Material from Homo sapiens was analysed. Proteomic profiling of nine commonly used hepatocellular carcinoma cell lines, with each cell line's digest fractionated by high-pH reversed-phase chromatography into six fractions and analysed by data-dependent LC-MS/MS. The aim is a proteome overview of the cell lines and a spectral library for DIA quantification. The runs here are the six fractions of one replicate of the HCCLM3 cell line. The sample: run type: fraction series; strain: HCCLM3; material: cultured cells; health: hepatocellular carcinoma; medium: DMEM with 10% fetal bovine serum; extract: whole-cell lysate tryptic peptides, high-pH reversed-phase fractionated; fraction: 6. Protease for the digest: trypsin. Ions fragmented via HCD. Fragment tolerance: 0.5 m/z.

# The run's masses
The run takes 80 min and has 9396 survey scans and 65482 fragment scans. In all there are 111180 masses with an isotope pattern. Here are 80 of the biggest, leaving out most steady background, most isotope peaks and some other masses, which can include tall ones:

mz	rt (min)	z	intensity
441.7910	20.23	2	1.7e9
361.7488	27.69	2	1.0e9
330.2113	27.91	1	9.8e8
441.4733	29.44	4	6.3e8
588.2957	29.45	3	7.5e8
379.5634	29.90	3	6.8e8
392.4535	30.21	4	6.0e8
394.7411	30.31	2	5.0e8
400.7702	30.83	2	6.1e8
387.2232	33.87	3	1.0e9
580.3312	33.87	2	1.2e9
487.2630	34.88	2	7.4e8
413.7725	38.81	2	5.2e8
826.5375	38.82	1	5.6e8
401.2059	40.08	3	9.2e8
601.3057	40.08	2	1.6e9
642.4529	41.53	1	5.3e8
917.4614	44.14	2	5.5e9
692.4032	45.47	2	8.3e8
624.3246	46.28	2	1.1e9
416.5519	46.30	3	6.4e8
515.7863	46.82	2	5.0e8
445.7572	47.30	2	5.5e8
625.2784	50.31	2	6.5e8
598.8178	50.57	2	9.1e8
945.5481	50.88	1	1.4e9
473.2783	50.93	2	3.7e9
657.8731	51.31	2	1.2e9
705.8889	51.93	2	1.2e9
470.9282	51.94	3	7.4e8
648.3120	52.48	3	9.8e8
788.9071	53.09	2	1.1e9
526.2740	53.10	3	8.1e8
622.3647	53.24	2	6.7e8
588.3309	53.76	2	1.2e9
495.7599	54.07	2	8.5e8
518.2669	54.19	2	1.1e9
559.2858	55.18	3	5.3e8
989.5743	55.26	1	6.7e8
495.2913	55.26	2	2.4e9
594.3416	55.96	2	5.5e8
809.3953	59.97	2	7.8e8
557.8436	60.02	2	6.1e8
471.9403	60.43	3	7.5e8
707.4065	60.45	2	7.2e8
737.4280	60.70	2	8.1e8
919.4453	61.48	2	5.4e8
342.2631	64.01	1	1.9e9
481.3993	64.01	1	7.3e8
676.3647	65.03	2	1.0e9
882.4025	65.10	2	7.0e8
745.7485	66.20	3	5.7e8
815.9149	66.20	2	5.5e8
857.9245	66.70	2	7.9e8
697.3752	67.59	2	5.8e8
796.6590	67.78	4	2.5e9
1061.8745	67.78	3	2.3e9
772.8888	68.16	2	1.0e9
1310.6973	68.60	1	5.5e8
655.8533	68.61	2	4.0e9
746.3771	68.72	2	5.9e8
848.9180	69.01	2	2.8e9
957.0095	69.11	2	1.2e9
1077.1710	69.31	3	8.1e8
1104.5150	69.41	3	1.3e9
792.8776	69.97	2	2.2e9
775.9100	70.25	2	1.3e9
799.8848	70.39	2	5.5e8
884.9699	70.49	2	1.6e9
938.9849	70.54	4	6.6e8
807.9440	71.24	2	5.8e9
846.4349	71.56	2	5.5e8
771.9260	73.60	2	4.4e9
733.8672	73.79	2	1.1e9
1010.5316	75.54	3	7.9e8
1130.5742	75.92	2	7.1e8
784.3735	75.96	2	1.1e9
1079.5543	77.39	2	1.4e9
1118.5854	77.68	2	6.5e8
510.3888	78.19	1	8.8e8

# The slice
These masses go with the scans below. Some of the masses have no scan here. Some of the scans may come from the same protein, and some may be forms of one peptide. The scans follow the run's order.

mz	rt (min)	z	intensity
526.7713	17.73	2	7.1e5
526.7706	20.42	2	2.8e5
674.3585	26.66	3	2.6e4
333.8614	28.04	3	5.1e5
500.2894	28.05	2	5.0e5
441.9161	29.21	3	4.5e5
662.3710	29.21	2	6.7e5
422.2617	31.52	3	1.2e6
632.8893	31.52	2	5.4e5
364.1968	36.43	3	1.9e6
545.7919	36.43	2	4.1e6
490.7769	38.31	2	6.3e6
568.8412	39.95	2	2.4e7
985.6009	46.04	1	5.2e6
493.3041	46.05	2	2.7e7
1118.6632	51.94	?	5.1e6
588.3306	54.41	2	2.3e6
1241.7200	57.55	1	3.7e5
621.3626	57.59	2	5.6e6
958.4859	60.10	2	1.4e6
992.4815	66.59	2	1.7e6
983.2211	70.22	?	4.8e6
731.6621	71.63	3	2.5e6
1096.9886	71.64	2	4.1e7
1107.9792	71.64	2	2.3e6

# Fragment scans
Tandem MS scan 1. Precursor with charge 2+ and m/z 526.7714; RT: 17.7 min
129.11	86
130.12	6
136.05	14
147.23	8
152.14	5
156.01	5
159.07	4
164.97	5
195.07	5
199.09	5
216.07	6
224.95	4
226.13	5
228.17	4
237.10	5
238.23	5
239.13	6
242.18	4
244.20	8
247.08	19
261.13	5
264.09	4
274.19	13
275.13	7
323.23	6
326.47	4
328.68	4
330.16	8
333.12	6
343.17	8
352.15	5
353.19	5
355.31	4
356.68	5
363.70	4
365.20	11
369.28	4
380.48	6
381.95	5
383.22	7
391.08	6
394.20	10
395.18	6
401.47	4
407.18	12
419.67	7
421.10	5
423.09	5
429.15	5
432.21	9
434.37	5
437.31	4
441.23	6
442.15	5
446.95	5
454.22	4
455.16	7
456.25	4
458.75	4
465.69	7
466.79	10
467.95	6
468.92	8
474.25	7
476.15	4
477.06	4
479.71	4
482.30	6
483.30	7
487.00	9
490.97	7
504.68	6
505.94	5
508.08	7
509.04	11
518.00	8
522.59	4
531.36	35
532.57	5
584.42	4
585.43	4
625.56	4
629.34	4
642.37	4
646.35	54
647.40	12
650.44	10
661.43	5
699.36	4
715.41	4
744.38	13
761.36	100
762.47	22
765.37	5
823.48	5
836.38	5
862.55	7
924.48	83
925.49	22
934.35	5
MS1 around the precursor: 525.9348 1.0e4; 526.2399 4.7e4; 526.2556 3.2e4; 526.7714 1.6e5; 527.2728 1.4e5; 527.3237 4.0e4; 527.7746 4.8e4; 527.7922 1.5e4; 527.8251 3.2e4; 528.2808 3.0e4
Shortlist:
1) KYETQQQK	98%
Source protein: Kallikrein-13 (KLK13, Q9UKR3)
Peak assignments: [(147.23, "y1 +K"), (531.36, "y4 +QQQ"), (761.36, "y6 +ET"), (924.48, "y7 +Y"), (650.44, "b5"), (129.11, "y1-H2O"), (744.38, "y6-NH3"), (274.19, "b2-H2O"), (136.05, "Y immonium"), (762.47, "y6 13C"), (925.49, "y7 13C")]

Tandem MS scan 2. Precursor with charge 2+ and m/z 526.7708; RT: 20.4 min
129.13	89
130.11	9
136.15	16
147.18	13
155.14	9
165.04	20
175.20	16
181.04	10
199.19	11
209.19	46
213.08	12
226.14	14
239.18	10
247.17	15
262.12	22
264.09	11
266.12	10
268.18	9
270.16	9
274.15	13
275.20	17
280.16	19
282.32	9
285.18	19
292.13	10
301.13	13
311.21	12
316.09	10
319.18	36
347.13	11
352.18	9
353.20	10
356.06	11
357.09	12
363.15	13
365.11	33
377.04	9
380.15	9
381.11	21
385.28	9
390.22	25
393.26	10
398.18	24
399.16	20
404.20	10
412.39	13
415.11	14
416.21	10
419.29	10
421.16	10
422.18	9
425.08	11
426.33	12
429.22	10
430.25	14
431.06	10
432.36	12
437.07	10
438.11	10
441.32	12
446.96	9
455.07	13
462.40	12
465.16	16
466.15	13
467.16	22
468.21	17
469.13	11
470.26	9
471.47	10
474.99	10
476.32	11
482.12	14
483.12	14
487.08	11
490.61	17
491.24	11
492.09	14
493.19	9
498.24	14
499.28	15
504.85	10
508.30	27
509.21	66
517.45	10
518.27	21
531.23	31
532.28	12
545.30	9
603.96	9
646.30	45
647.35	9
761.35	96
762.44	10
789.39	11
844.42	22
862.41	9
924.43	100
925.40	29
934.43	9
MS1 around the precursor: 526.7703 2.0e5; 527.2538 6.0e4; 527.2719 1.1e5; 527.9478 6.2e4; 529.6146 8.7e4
Same precursor as scan 1, but 3 min later. The peaks in common include scan 1's y1, y4, y6 and y7.
Shortlist:
1) KYETQQQK	90%
Source protein: Kallikrein-13 (KLK13, Q9UKR3)
Peak assignments: [(147.18, "y1 +K"), (531.23, "y4 +QQQ"), (761.35, "y6 +ET"), (924.43, "y7 +Y"), (292.13, "b2 +KY"), (421.16, "b3 +E"), (129.13, "y1-H2O"), (274.15, "b2-H2O"), (404.20, "b3-NH3"), (264.09, "a2"), (393.26, "a3"), (275.20, "y2 or b2-NH3"), (136.15, "Y immonium"), (532.28, "y4 13C"), (762.44, "y6 13C"), (925.40, "y7 13C")]

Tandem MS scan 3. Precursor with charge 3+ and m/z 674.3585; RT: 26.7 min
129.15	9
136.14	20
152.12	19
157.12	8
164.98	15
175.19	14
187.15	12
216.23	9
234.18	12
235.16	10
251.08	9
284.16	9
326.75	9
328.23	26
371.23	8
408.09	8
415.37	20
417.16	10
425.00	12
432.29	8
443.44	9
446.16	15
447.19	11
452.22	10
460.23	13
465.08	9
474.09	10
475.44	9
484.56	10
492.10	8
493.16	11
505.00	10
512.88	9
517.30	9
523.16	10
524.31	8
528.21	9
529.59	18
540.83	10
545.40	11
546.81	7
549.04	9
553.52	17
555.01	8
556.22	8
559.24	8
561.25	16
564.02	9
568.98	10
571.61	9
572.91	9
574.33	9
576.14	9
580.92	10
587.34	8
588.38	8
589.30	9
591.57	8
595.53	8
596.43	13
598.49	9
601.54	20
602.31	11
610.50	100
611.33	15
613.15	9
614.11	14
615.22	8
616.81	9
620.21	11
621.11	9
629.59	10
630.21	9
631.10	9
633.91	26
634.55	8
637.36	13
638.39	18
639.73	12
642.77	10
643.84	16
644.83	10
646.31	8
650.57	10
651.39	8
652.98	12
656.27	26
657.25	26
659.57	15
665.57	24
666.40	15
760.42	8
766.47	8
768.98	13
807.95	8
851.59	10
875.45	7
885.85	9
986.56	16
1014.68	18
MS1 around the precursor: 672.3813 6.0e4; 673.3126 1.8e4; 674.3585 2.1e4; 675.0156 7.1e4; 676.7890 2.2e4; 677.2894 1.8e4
Shortlist: unknown

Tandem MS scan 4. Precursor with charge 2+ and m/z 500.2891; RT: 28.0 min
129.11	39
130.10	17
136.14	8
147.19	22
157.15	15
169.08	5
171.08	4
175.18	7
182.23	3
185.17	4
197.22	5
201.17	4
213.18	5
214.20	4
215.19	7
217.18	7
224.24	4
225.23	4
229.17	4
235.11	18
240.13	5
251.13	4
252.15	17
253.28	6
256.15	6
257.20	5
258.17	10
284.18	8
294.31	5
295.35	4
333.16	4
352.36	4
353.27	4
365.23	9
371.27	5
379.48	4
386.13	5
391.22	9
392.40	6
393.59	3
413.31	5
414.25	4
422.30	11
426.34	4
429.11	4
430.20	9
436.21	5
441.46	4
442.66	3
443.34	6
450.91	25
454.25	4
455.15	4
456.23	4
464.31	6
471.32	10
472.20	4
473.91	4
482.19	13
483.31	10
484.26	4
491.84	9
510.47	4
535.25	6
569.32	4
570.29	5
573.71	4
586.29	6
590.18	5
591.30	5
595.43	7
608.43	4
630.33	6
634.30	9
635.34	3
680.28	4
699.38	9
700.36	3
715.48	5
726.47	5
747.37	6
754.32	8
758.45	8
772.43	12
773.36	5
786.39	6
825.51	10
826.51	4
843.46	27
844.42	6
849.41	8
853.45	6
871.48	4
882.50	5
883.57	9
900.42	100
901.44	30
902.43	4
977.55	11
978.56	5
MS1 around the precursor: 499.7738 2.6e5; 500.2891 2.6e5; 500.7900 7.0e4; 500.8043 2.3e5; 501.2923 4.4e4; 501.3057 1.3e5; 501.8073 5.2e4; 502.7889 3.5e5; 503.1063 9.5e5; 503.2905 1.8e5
Shortlist:
1) VGGSIRPWK	99%
Source protein: Rho GTPase-activating protein 21 (ARHGAP21, Q5T5U3)
Peak assignments: [(147.19, "y1 +K"), (333.16, "y2 +W"), (430.20, "y3 +P"), (586.29, "y4 +R"), (699.38, "y5 +I"), (786.39, "y6 +S"), (843.46, "y7 +G"), (422.30, "y7 2+"), (900.42, "y8 +G"), (450.91, "y8 2+"), (157.15, "b2 +VG"), (570.29, "b6"), (853.45, "b8 +PW"), (569.32, "y4-NH3"), (882.50, "y8-H2O"), (129.11, "a2"), (825.51, "y7-H2O or a8"), (700.36, "y5 13C"), (844.42, "y7 13C"), (901.44, "y8 13C")]

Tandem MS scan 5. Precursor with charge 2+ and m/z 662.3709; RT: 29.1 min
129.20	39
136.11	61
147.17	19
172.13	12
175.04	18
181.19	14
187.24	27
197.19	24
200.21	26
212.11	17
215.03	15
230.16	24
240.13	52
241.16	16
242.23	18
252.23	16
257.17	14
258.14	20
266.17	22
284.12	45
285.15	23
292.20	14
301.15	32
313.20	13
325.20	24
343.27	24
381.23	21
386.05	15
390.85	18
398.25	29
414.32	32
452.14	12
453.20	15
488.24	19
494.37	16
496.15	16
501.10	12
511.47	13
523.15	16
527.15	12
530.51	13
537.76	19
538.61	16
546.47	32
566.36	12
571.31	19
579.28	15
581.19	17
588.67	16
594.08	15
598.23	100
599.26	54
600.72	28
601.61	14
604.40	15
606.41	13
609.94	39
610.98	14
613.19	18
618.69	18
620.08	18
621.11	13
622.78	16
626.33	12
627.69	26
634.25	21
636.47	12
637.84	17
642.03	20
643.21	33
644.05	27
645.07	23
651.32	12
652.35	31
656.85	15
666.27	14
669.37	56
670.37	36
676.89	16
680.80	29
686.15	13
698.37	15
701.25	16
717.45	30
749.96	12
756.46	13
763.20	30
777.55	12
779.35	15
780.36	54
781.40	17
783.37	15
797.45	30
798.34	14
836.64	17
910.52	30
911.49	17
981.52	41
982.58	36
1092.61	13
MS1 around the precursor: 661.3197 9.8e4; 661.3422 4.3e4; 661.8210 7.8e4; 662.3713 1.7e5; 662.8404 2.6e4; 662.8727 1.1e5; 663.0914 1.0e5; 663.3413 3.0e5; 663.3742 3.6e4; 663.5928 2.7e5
Shortlist:
1) LTQALQASLNHK	99%
Source protein: Separin (ESPL1, Q14674)
Peak assignments: [(147.17, "y1 +K"), (284.12, "y2 +H"), (398.25, "y3 +N"), (598.23, "y5 +SL"), (669.37, "y6 +A"), (797.45, "y7 +Q"), (910.52, "y8 +L"), (981.52, "y9 +A"), (215.03, "b2 +LT"), (343.27, "b3 +Q"), (414.32, "b4 +A"), (129.20, "y1-H2O"), (266.17, "y2-H2O"), (381.23, "y3-NH3"), (651.32, "y6-H2O"), (1092.61, "y10-NH3"), (197.19, "b2-H2O"), (325.20, "b3-H2O"), (187.24, "a2"), (798.34, "y7 13C"), (911.49, "y8 13C")]

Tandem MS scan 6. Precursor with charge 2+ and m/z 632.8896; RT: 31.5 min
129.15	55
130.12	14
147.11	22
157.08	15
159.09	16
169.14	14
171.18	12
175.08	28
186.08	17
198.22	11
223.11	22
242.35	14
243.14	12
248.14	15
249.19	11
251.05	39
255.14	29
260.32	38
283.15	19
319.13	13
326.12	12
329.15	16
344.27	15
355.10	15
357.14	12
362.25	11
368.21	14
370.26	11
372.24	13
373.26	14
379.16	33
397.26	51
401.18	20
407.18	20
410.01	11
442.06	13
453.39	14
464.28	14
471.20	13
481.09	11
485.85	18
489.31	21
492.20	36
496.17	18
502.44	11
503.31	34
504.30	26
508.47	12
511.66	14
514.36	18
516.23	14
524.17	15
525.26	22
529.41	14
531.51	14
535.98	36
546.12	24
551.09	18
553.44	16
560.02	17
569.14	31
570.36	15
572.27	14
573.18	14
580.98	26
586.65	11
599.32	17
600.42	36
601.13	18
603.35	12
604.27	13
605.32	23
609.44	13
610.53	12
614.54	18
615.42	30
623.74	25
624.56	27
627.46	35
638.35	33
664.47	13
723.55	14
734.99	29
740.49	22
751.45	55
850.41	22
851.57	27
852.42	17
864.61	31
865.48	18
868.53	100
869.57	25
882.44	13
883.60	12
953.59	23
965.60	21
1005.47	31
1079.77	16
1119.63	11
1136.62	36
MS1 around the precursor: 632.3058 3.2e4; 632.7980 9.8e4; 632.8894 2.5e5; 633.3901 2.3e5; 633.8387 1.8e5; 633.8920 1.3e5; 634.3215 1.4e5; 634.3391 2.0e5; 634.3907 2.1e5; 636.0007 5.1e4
Shortlist:
1) KGNTLLLQHLK	99%
Source protein: Ubiquitin-conjugating enzyme E2 Q1 (UBE2Q1, Q7Z7E8)
Peak assignments: [(147.11, "y1 +K"), (260.32, "y2 +L"), (397.26, "y3 +H"), (525.26, "y4 +Q"), (638.35, "y5 +L"), (751.45, "y6 +L"), (864.61, "y7 +L"), (965.60, "y8 +T"), (1079.77, "y9 +N"), (1136.62, "y10 +G"), (569.14, "y10 2+"), (186.08, "b2 +KG"), (401.18, "b4 +NT"), (514.36, "b5 +L"), (627.46, "b6 +L"), (740.49, "b7 +L"), (868.53, "b8 +Q"), (1005.47, "b9 +H"), (503.31, "b9 2+"), (129.15, "y1-H2O"), (379.16, "y3-H2O"), (1119.63, "y10-NH3"), (169.14, "b2-NH3"), (283.15, "b3-NH3"), (373.26, "a4"), (865.48, "y7 13C"), (869.57, "b8 13C")]

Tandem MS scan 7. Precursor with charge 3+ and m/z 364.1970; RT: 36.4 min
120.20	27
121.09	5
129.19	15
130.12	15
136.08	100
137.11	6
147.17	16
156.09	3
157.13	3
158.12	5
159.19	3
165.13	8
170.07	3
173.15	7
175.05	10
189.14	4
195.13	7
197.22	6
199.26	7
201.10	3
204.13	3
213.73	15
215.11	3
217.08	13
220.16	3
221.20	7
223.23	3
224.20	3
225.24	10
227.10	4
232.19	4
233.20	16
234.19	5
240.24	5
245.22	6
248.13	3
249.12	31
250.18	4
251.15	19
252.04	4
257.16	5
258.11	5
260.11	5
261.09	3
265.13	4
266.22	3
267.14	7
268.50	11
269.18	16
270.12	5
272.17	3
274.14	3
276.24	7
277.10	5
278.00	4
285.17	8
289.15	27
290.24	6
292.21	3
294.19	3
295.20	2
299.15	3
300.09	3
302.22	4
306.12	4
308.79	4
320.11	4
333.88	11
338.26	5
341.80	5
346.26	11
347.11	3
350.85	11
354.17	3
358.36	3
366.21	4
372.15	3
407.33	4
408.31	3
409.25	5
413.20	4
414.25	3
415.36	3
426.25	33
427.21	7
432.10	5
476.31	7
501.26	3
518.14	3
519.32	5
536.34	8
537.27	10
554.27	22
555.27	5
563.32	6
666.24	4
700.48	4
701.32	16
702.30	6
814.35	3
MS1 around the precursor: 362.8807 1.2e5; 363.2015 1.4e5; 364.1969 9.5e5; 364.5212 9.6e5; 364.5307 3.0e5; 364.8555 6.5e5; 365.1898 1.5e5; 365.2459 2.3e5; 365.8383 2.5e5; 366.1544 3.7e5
Shortlist:
1) YILFQHGGR	99%
Source protein: F-box only protein 6 (FBXO6, Q9NRD1)
Peak assignments: [(175.05, "y1 +R"), (232.19, "y2 +G"), (289.15, "y3 +G"), (426.25, "y4 +H"), (213.73, "y4 2+"), (554.27, "y5 +Q"), (701.32, "y6 +F"), (814.35, "y7 +L"), (537.27, "b4"), (269.18, "b4 2+"), (249.12, "a2"), (120.20, "F immonium"), (136.08, "Y immonium"), (427.21, "y4 13C"), (555.27, "y5 13C"), (702.30, "y6 13C")]

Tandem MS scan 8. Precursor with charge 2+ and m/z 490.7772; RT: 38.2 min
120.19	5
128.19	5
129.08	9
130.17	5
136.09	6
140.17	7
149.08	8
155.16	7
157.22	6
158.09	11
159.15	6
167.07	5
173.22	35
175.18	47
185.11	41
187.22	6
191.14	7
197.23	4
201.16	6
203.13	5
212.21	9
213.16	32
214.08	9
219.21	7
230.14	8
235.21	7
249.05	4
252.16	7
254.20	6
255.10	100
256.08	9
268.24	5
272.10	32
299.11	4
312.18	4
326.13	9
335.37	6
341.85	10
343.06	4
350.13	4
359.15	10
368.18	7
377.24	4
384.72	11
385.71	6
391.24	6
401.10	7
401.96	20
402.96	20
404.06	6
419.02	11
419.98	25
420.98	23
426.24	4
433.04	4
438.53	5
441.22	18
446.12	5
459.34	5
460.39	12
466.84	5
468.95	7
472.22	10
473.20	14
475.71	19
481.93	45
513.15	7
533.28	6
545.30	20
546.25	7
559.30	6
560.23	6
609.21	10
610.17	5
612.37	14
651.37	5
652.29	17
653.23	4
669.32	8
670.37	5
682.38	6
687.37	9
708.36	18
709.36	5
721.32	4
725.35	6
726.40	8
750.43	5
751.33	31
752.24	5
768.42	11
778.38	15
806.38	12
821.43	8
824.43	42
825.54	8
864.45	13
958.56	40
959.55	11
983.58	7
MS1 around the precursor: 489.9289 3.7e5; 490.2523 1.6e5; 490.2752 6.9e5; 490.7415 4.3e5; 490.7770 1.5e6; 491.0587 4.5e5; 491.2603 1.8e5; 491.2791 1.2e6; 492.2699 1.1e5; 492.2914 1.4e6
Shortlist:
1) RGAGGPRGPR	80%
2) none of these	20%
Source protein: Glutamate receptor ionotropic, NMDA 2D (GRIN2D, O15399), if the peptide is right
Peak assignments: [(175.18, "y1 +R"), (272.10, "y2 +P"), (824.43, "y9"), (214.08, "b2 +RG"), (652.29, "b7"), (709.36, "b8 +G"), (806.38, "b9 +P"), (158.09, "y1-NH3"), (254.20, "y2-H2O"), (255.10, "y2-NH3"), (750.43, "y8-NH3"), (129.08, "a1"), (778.38, "a9"), (481.93, "prec-H2O 2+"), (653.23, "b7 13C"), (825.54, "y9 13C")]

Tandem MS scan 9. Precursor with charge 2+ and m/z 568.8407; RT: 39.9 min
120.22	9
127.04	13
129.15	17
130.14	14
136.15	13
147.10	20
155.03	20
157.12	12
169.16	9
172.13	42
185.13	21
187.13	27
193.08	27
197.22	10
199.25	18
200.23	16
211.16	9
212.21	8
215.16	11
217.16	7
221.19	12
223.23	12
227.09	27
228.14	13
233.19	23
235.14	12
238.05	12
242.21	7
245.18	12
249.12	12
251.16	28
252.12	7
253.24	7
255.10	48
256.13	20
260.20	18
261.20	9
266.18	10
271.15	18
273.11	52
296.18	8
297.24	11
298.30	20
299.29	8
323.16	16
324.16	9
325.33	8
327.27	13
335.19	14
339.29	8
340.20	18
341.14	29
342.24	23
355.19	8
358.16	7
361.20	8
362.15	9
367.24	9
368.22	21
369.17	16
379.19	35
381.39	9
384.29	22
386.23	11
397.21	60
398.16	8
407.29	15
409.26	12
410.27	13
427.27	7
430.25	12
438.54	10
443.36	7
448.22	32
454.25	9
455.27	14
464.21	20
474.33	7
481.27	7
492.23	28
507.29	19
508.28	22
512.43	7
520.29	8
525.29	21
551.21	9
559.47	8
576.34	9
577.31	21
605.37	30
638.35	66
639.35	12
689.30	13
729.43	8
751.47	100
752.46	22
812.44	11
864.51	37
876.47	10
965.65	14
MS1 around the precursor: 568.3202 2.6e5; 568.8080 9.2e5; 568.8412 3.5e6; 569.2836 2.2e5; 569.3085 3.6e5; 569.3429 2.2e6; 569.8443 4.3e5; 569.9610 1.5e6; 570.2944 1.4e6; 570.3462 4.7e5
Against scan 6, this peptide measures about 128.10 Da lighter. Recurring here: scan 6's y1, y2, y3, y4, y5, y6, y7 and y8. Moved by the same mass: that scan's b4 to 273.11 (b3 here), b5 to 386.23 (b4 here).
Shortlist:
1) GNTLLLQHLK	99%
Source protein: Ubiquitin-conjugating enzyme E2 Q1 (UBE2Q1, Q7Z7E8)
Peak assignments: [(147.10, "y1 +K"), (260.20, "y2 +L"), (397.21, "y3 +H"), (525.29, "y4 +Q"), (638.35, "y5 +L"), (751.47, "y6 +L"), (864.51, "y7 +L"), (965.65, "y8 +T"), (172.13, "b2 +GN"), (273.11, "b3 +T"), (386.23, "b4 +L"), (242.21, "y2-H2O"), (379.19, "y3-H2O"), (507.29, "y4-H2O"), (508.28, "y4-NH3"), (474.33, "y8-H2O 2+"), (155.03, "b2-NH3"), (255.10, "b3-H2O"), (368.22, "b4-H2O"), (481.27, "b5-H2O"), (245.18, "a3"), (358.16, "a4"), (398.16, "y3 13C"), (639.35, "y5 13C"), (752.46, "y6 13C")]

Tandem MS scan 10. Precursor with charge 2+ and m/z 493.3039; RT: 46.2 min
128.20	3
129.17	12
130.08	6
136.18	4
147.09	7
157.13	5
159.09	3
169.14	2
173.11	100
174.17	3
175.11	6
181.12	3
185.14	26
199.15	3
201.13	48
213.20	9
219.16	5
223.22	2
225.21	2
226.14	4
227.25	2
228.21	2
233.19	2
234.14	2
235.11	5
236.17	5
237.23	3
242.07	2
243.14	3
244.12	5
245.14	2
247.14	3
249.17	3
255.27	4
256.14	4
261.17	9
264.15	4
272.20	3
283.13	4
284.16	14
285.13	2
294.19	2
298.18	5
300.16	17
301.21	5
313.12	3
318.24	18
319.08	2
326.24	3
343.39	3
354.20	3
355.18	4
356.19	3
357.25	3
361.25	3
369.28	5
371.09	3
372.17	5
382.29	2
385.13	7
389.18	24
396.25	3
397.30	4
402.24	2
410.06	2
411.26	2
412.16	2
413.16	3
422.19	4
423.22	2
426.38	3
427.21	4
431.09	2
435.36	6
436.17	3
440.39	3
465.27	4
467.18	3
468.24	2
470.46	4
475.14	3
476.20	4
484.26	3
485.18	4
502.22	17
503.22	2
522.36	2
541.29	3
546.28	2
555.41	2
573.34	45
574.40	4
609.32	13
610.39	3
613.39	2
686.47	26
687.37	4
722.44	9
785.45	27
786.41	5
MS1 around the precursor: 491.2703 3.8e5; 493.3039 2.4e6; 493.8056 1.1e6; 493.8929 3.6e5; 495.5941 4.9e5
Shortlist:
1) EAVLQGLKK	85%
2) none of these	15%
Source protein: Enkurin (ENKUR, Q8TC29)
Peak assignments: [(147.09, "y1 +K"), (573.34, "y5"), (686.47, "y6 +L"), (785.45, "y7 +V"), (201.13, "b2 +EA"), (300.16, "b3 +V"), (413.16, "b4 +L"), (541.29, "b5 +Q"), (129.17, "y1-H2O"), (173.11, "a2"), (272.20, "a3"), (574.40, "y5 13C"), (687.37, "y6 13C"), (786.41, "y7 13C")]

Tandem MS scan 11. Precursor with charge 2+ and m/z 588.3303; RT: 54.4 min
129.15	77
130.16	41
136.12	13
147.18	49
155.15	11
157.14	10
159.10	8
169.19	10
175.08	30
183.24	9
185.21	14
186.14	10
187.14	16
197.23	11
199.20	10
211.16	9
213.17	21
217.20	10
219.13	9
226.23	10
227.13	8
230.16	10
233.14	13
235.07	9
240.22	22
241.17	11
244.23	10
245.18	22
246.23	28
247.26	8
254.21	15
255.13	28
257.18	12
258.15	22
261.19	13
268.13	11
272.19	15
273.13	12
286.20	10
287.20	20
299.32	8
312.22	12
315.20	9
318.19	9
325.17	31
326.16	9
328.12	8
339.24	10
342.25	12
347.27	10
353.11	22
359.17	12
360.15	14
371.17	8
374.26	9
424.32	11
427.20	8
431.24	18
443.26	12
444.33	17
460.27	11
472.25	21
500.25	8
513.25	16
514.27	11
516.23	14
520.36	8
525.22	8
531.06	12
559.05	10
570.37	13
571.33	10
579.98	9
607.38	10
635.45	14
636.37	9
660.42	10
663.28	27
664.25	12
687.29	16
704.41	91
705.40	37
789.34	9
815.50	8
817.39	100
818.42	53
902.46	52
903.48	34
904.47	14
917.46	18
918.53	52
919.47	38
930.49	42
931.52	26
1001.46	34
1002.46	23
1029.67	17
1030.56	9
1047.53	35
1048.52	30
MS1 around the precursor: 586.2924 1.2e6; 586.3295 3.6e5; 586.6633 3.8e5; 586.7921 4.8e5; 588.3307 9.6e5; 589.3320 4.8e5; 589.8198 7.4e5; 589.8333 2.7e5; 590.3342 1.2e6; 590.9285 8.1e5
Shortlist:
1) KETLPFWVR	99%
Source protein: Lactosylceramide alpha-2,3-sialyltransferase (ST3GAL5, Q9UNP4)
Peak assignments: [(175.08, "y1 +R"), (460.27, "y3 +WV"), (607.38, "y4 +F"), (704.41, "y5 +P"), (817.39, "y6 +L"), (918.53, "y7 +T"), (1047.53, "y8 +E"), (258.15, "b2 +KE"), (359.17, "b3 +T"), (472.25, "b4 +L"), (902.46, "b7 +PFW"), (1001.46, "b8 +V"), (257.18, "y2-NH3"), (443.26, "y3-NH3"), (687.29, "y5-NH3"), (230.16, "a2"), (159.10, "W immonium"), (705.40, "y5 13C"), (818.42, "y6 13C"), (903.48, "b7 13C"), (919.47, "y7 13C"), (1002.46, "b8 13C")]

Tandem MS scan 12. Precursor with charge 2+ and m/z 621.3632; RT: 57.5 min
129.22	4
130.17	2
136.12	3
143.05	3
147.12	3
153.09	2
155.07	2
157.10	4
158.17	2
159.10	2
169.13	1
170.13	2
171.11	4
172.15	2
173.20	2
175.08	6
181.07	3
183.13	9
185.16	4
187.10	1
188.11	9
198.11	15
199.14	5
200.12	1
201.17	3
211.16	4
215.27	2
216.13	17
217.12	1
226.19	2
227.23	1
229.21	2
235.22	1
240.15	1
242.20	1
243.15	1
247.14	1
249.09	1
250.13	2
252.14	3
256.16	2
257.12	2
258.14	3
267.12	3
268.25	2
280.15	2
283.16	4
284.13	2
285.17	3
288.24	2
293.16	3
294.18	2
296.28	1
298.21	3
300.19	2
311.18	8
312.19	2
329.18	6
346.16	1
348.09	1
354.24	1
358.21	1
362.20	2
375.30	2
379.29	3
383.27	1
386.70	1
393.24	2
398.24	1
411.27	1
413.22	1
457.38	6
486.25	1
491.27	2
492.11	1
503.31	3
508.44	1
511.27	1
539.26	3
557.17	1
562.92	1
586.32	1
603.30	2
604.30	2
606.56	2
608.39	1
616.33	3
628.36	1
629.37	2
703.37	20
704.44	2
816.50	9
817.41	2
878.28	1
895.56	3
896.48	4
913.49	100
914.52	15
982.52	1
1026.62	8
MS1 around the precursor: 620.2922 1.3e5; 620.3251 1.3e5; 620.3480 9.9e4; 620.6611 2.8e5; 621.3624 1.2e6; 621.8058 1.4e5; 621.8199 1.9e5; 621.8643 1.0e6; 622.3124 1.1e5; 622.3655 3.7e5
Shortlist:
1) NTLPISLQSIR	99%
Source protein: Leucine-rich PPR motif-containing protein, mitochondrial (LRPPRC, P42704)
Peak assignments: [(175.08, "y1 +R"), (375.30, "y3 +SI"), (503.31, "y4 +Q"), (616.33, "y5 +L"), (703.37, "y6 +S"), (816.50, "y7 +I"), (913.49, "y8 +P"), (457.38, "y8 2+"), (1026.62, "y9 +L"), (216.13, "b2 +NT"), (329.18, "b3 +L"), (539.26, "b5 +PI"), (157.10, "y1-H2O"), (895.56, "y8-H2O"), (896.48, "y8-NH3"), (198.11, "b2-H2O"), (311.18, "b3-H2O"), (188.11, "a2"), (704.44, "y6 13C"), (817.41, "y7 13C"), (914.52, "y8 13C")]

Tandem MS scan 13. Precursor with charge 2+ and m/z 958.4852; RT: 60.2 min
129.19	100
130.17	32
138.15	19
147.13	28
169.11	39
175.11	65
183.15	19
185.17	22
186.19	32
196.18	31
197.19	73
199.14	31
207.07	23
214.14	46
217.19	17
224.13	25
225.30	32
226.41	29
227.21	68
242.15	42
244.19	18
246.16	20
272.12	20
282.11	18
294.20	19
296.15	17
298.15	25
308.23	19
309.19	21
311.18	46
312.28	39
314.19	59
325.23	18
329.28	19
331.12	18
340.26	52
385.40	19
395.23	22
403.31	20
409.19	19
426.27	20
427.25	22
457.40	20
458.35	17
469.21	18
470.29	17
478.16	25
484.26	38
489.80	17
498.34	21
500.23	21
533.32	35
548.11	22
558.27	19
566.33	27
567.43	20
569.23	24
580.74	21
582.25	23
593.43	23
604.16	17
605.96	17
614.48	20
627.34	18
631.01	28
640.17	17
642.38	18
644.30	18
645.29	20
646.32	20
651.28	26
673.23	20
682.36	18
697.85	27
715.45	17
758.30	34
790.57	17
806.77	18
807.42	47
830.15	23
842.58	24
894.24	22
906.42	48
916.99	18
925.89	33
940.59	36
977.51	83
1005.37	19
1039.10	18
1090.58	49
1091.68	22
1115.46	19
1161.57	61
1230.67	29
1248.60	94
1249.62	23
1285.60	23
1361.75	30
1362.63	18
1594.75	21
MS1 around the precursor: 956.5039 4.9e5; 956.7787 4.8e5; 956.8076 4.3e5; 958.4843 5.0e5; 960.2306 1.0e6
Shortlist:
1) QISPELSALAVYC[Carbamidomethyl]HATR	99%
Source protein: 1-phosphatidylinositol 4,5-bisphosphate phosphodiesterase delta-3 (PLCD3, Q8N3E9)
Peak assignments: [(175.11, "y1 +R"), (484.26, "y4 +HAT"), (644.30, "y5 +C[Carbamidomethyl]"), (807.42, "y6 +Y"), (906.42, "y7 +V"), (977.51, "y8 +A"), (1090.58, "y9 +L"), (1161.57, "y10 +A"), (1248.60, "y11 +S"), (1361.75, "y12 +L"), (242.15, "b2 +QI"), (329.28, "b3 +S"), (426.27, "b4 +P"), (224.13, "b2-H2O"), (311.18, "b3-H2O"), (409.19, "b4-NH3"), (651.28, "b6-NH3"), (214.14, "a2"), (1091.68, "y9 13C"), (1249.62, "y11 13C"), (1362.63, "y12 13C")]

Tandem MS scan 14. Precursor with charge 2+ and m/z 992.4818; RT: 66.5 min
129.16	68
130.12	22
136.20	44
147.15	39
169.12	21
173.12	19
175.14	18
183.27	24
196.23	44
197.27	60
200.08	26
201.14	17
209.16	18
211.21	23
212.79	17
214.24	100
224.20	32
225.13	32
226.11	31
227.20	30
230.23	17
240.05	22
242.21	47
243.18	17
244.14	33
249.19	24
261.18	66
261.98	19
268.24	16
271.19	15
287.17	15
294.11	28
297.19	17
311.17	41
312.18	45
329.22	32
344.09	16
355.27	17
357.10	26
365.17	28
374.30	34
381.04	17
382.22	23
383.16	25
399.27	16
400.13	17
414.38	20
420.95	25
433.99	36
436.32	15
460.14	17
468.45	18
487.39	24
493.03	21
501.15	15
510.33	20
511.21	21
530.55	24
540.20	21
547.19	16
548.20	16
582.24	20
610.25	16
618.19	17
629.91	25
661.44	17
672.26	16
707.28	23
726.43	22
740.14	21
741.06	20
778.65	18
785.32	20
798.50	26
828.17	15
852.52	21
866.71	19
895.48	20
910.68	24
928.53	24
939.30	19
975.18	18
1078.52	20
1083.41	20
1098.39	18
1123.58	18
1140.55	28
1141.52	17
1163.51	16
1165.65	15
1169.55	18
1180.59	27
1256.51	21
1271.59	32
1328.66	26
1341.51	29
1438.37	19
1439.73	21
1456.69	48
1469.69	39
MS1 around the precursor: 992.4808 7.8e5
Shortlist:
1) QLSAQGQMTQLC[Carbamidomethyl]ELINK, carrying a sodium ion in place of a proton (+21.982 Da) at an undetermined site	90%
Source protein: COP9 signalosome complex subunit 3 (COPS3, Q9UNS2)
Peak assignments: [(147.15, "y1 +K"), (261.18, "y2 +N"), (374.30, "y3 +I"), (487.39, "y4 +L"), (798.50, "y6 +C[Carbamidomethyl]E[Cation:Na]"), (1140.55, "y9 +TQL"), (1271.59, "y10 +M"), (1456.69, "y12 +GQ"), (242.21, "b2 +QL"), (329.22, "b3 +S"), (400.13, "b4 +A"), (129.16, "y1-H2O"), (244.14, "y2-NH3"), (1123.58, "y9-NH3"), (1439.73, "y12-NH3"), (224.20, "b2-H2O"), (311.17, "b3-H2O"), (312.18, "b3-NH3"), (382.22, "b4-H2O"), (383.16, "b4-NH3"), (510.33, "b5-H2O"), (511.21, "b5-NH3"), (1169.55, "b11-NH3"), (1328.66, "b12-H2O"), (214.24, "a2"), (928.53, "y16 2+ or b9-NH3"), (1141.52, "y9 13C")]

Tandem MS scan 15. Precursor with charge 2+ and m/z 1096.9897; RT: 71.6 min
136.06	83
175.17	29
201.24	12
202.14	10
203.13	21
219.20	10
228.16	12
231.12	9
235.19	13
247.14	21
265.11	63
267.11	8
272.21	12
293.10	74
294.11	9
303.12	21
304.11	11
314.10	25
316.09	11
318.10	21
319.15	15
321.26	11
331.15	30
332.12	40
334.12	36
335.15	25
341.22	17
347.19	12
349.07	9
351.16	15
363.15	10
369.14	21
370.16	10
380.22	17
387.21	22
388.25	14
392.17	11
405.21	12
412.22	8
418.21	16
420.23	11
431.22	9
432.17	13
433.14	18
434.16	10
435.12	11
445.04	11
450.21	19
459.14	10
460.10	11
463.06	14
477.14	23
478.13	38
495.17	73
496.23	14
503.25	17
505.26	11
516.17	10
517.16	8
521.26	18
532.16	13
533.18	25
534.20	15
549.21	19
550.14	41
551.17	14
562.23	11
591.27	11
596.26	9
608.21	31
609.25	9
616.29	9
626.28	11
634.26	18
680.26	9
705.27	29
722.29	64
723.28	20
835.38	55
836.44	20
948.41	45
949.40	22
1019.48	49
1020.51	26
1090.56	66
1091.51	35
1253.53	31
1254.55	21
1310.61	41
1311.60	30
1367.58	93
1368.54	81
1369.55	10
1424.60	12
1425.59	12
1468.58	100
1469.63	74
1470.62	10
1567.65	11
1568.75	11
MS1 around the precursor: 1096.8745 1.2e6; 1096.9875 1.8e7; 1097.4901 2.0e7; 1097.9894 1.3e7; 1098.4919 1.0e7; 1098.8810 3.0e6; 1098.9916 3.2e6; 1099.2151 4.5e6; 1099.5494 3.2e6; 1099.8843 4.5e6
Shortlist:
1) YESDMVTGGYAALINLC[Carbamidomethyl]C[Carbamidomethyl]R	99%
Source protein: Leucine-rich PPR motif-containing protein, mitochondrial (LRPPRC, P42704)
Peak assignments: [(175.17, "y1 +R"), (335.15, "y2 +C[Carbamidomethyl]"), (608.21, "y4 +LC[Carbamidomethyl]"), (722.29, "y5 +N"), (835.38, "y6 +I"), (948.41, "y7 +L"), (1019.48, "y8 +A"), (1090.56, "y9 +A"), (1253.53, "y10 +Y"), (1310.61, "y11 +G"), (1367.58, "y12 +G"), (1468.58, "y13 +T"), (293.10, "b2 +YE"), (380.22, "b3 +S"), (626.28, "b5 +DM"), (318.10, "y2-NH3"), (705.27, "y5-NH3"), (265.11, "a2"), (477.14, "b4-H2O or y3-H2O"), (495.17, "y3 or b4"), (1567.65, "y14 or b15-H2O"), (609.25, "y4 13C"), (723.28, "y5 13C"), (836.44, "y6 13C"), (949.40, "y7 13C"), (1020.51, "y8 13C"), (1091.51, "y9 13C"), (1254.55, "y10 13C"), (1311.60, "y11 13C"), (1368.54, "y12 13C"), (1469.63, "y13 13C")]

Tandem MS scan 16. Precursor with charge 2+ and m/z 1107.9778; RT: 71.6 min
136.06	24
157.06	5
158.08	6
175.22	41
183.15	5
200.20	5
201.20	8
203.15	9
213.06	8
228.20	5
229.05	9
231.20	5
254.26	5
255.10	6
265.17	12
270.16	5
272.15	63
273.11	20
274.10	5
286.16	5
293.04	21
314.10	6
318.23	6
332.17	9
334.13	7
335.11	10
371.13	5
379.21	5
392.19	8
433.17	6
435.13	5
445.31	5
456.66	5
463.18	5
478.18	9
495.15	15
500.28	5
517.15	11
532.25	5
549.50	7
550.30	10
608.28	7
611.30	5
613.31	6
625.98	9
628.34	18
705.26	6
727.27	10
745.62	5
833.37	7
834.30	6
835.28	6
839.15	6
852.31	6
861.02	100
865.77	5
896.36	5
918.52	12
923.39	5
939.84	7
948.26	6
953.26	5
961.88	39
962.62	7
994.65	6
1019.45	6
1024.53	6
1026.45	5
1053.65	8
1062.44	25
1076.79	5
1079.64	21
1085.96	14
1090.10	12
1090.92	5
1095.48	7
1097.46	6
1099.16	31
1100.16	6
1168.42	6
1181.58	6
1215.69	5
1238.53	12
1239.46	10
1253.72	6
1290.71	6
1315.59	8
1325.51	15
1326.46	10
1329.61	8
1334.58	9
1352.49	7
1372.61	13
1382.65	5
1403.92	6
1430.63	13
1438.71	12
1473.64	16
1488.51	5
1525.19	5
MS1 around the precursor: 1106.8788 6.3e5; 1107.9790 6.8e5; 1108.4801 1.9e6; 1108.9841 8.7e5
Shortlist: none found

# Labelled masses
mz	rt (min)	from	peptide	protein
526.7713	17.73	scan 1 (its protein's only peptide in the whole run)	KYETQQQK	KLK13 (rests on one peptide)
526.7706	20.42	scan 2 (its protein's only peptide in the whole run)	KYETQQQK	KLK13 (rests on one peptide)
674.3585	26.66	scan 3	unknown	-
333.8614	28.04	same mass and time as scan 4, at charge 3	VGGSIRPWK	ARHGAP21
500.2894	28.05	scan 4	VGGSIRPWK	ARHGAP21
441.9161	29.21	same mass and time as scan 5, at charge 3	LTQALQASLNHK	ESPL1
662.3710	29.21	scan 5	LTQALQASLNHK	ESPL1
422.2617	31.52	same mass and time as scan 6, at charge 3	KGNTLLLQHLK	UBE2Q1
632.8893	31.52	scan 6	KGNTLLLQHLK	UBE2Q1
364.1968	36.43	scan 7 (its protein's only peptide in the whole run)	YILFQHGGR	FBXO6 (rests on one peptide)
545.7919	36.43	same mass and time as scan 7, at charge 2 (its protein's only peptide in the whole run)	YILFQHGGR	FBXO6 (rests on one peptide)
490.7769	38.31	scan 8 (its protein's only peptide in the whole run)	RGAGGPRGPR (uncertain)	GRIN2D, if the peptide is right (rests on one peptide)
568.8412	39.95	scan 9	GNTLLLQHLK	UBE2Q1
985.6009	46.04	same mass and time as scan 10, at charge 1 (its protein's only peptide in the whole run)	EAVLQGLKK	ENKUR (rests on one peptide)
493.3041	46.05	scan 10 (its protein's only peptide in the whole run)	EAVLQGLKK	ENKUR (rests on one peptide)
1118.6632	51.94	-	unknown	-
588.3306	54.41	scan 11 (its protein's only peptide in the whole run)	KETLPFWVR	ST3GAL5 (rests on one peptide)
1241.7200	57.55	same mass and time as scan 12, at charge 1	NTLPISLQSIR	LRPPRC
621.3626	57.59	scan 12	NTLPISLQSIR	LRPPRC
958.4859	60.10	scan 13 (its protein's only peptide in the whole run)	QISPELSALAVYC[Carbamidomethyl]HATR	PLCD3 (rests on one peptide)
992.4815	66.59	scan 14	QLSAQGQMTQLC[Carbamidomethyl]ELINK with a sodium ion in place of a proton (+21.982 Da) (unlocalised)	COPS3
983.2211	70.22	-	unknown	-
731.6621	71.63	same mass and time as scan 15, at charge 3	YESDMVTGGYAALINLC[Carbamidomethyl]C[Carbamidomethyl]R	LRPPRC
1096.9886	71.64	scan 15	YESDMVTGGYAALINLC[Carbamidomethyl]C[Carbamidomethyl]R	LRPPRC
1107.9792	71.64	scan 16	unknown	-

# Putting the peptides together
- Scans 6 and 9: 2 peptides of Ubiquitin-conjugating enzyme E2 Q1 (UBE2Q1, Q7Z7E8). These scans cover residues 140-150 of its 422 residues.
- Scans 12 and 15: 2 peptides of Leucine-rich PPR motif-containing protein, mitochondrial (LRPPRC, P42704). These scans cover residues 531-541 and 705-723 of its 1394 residues.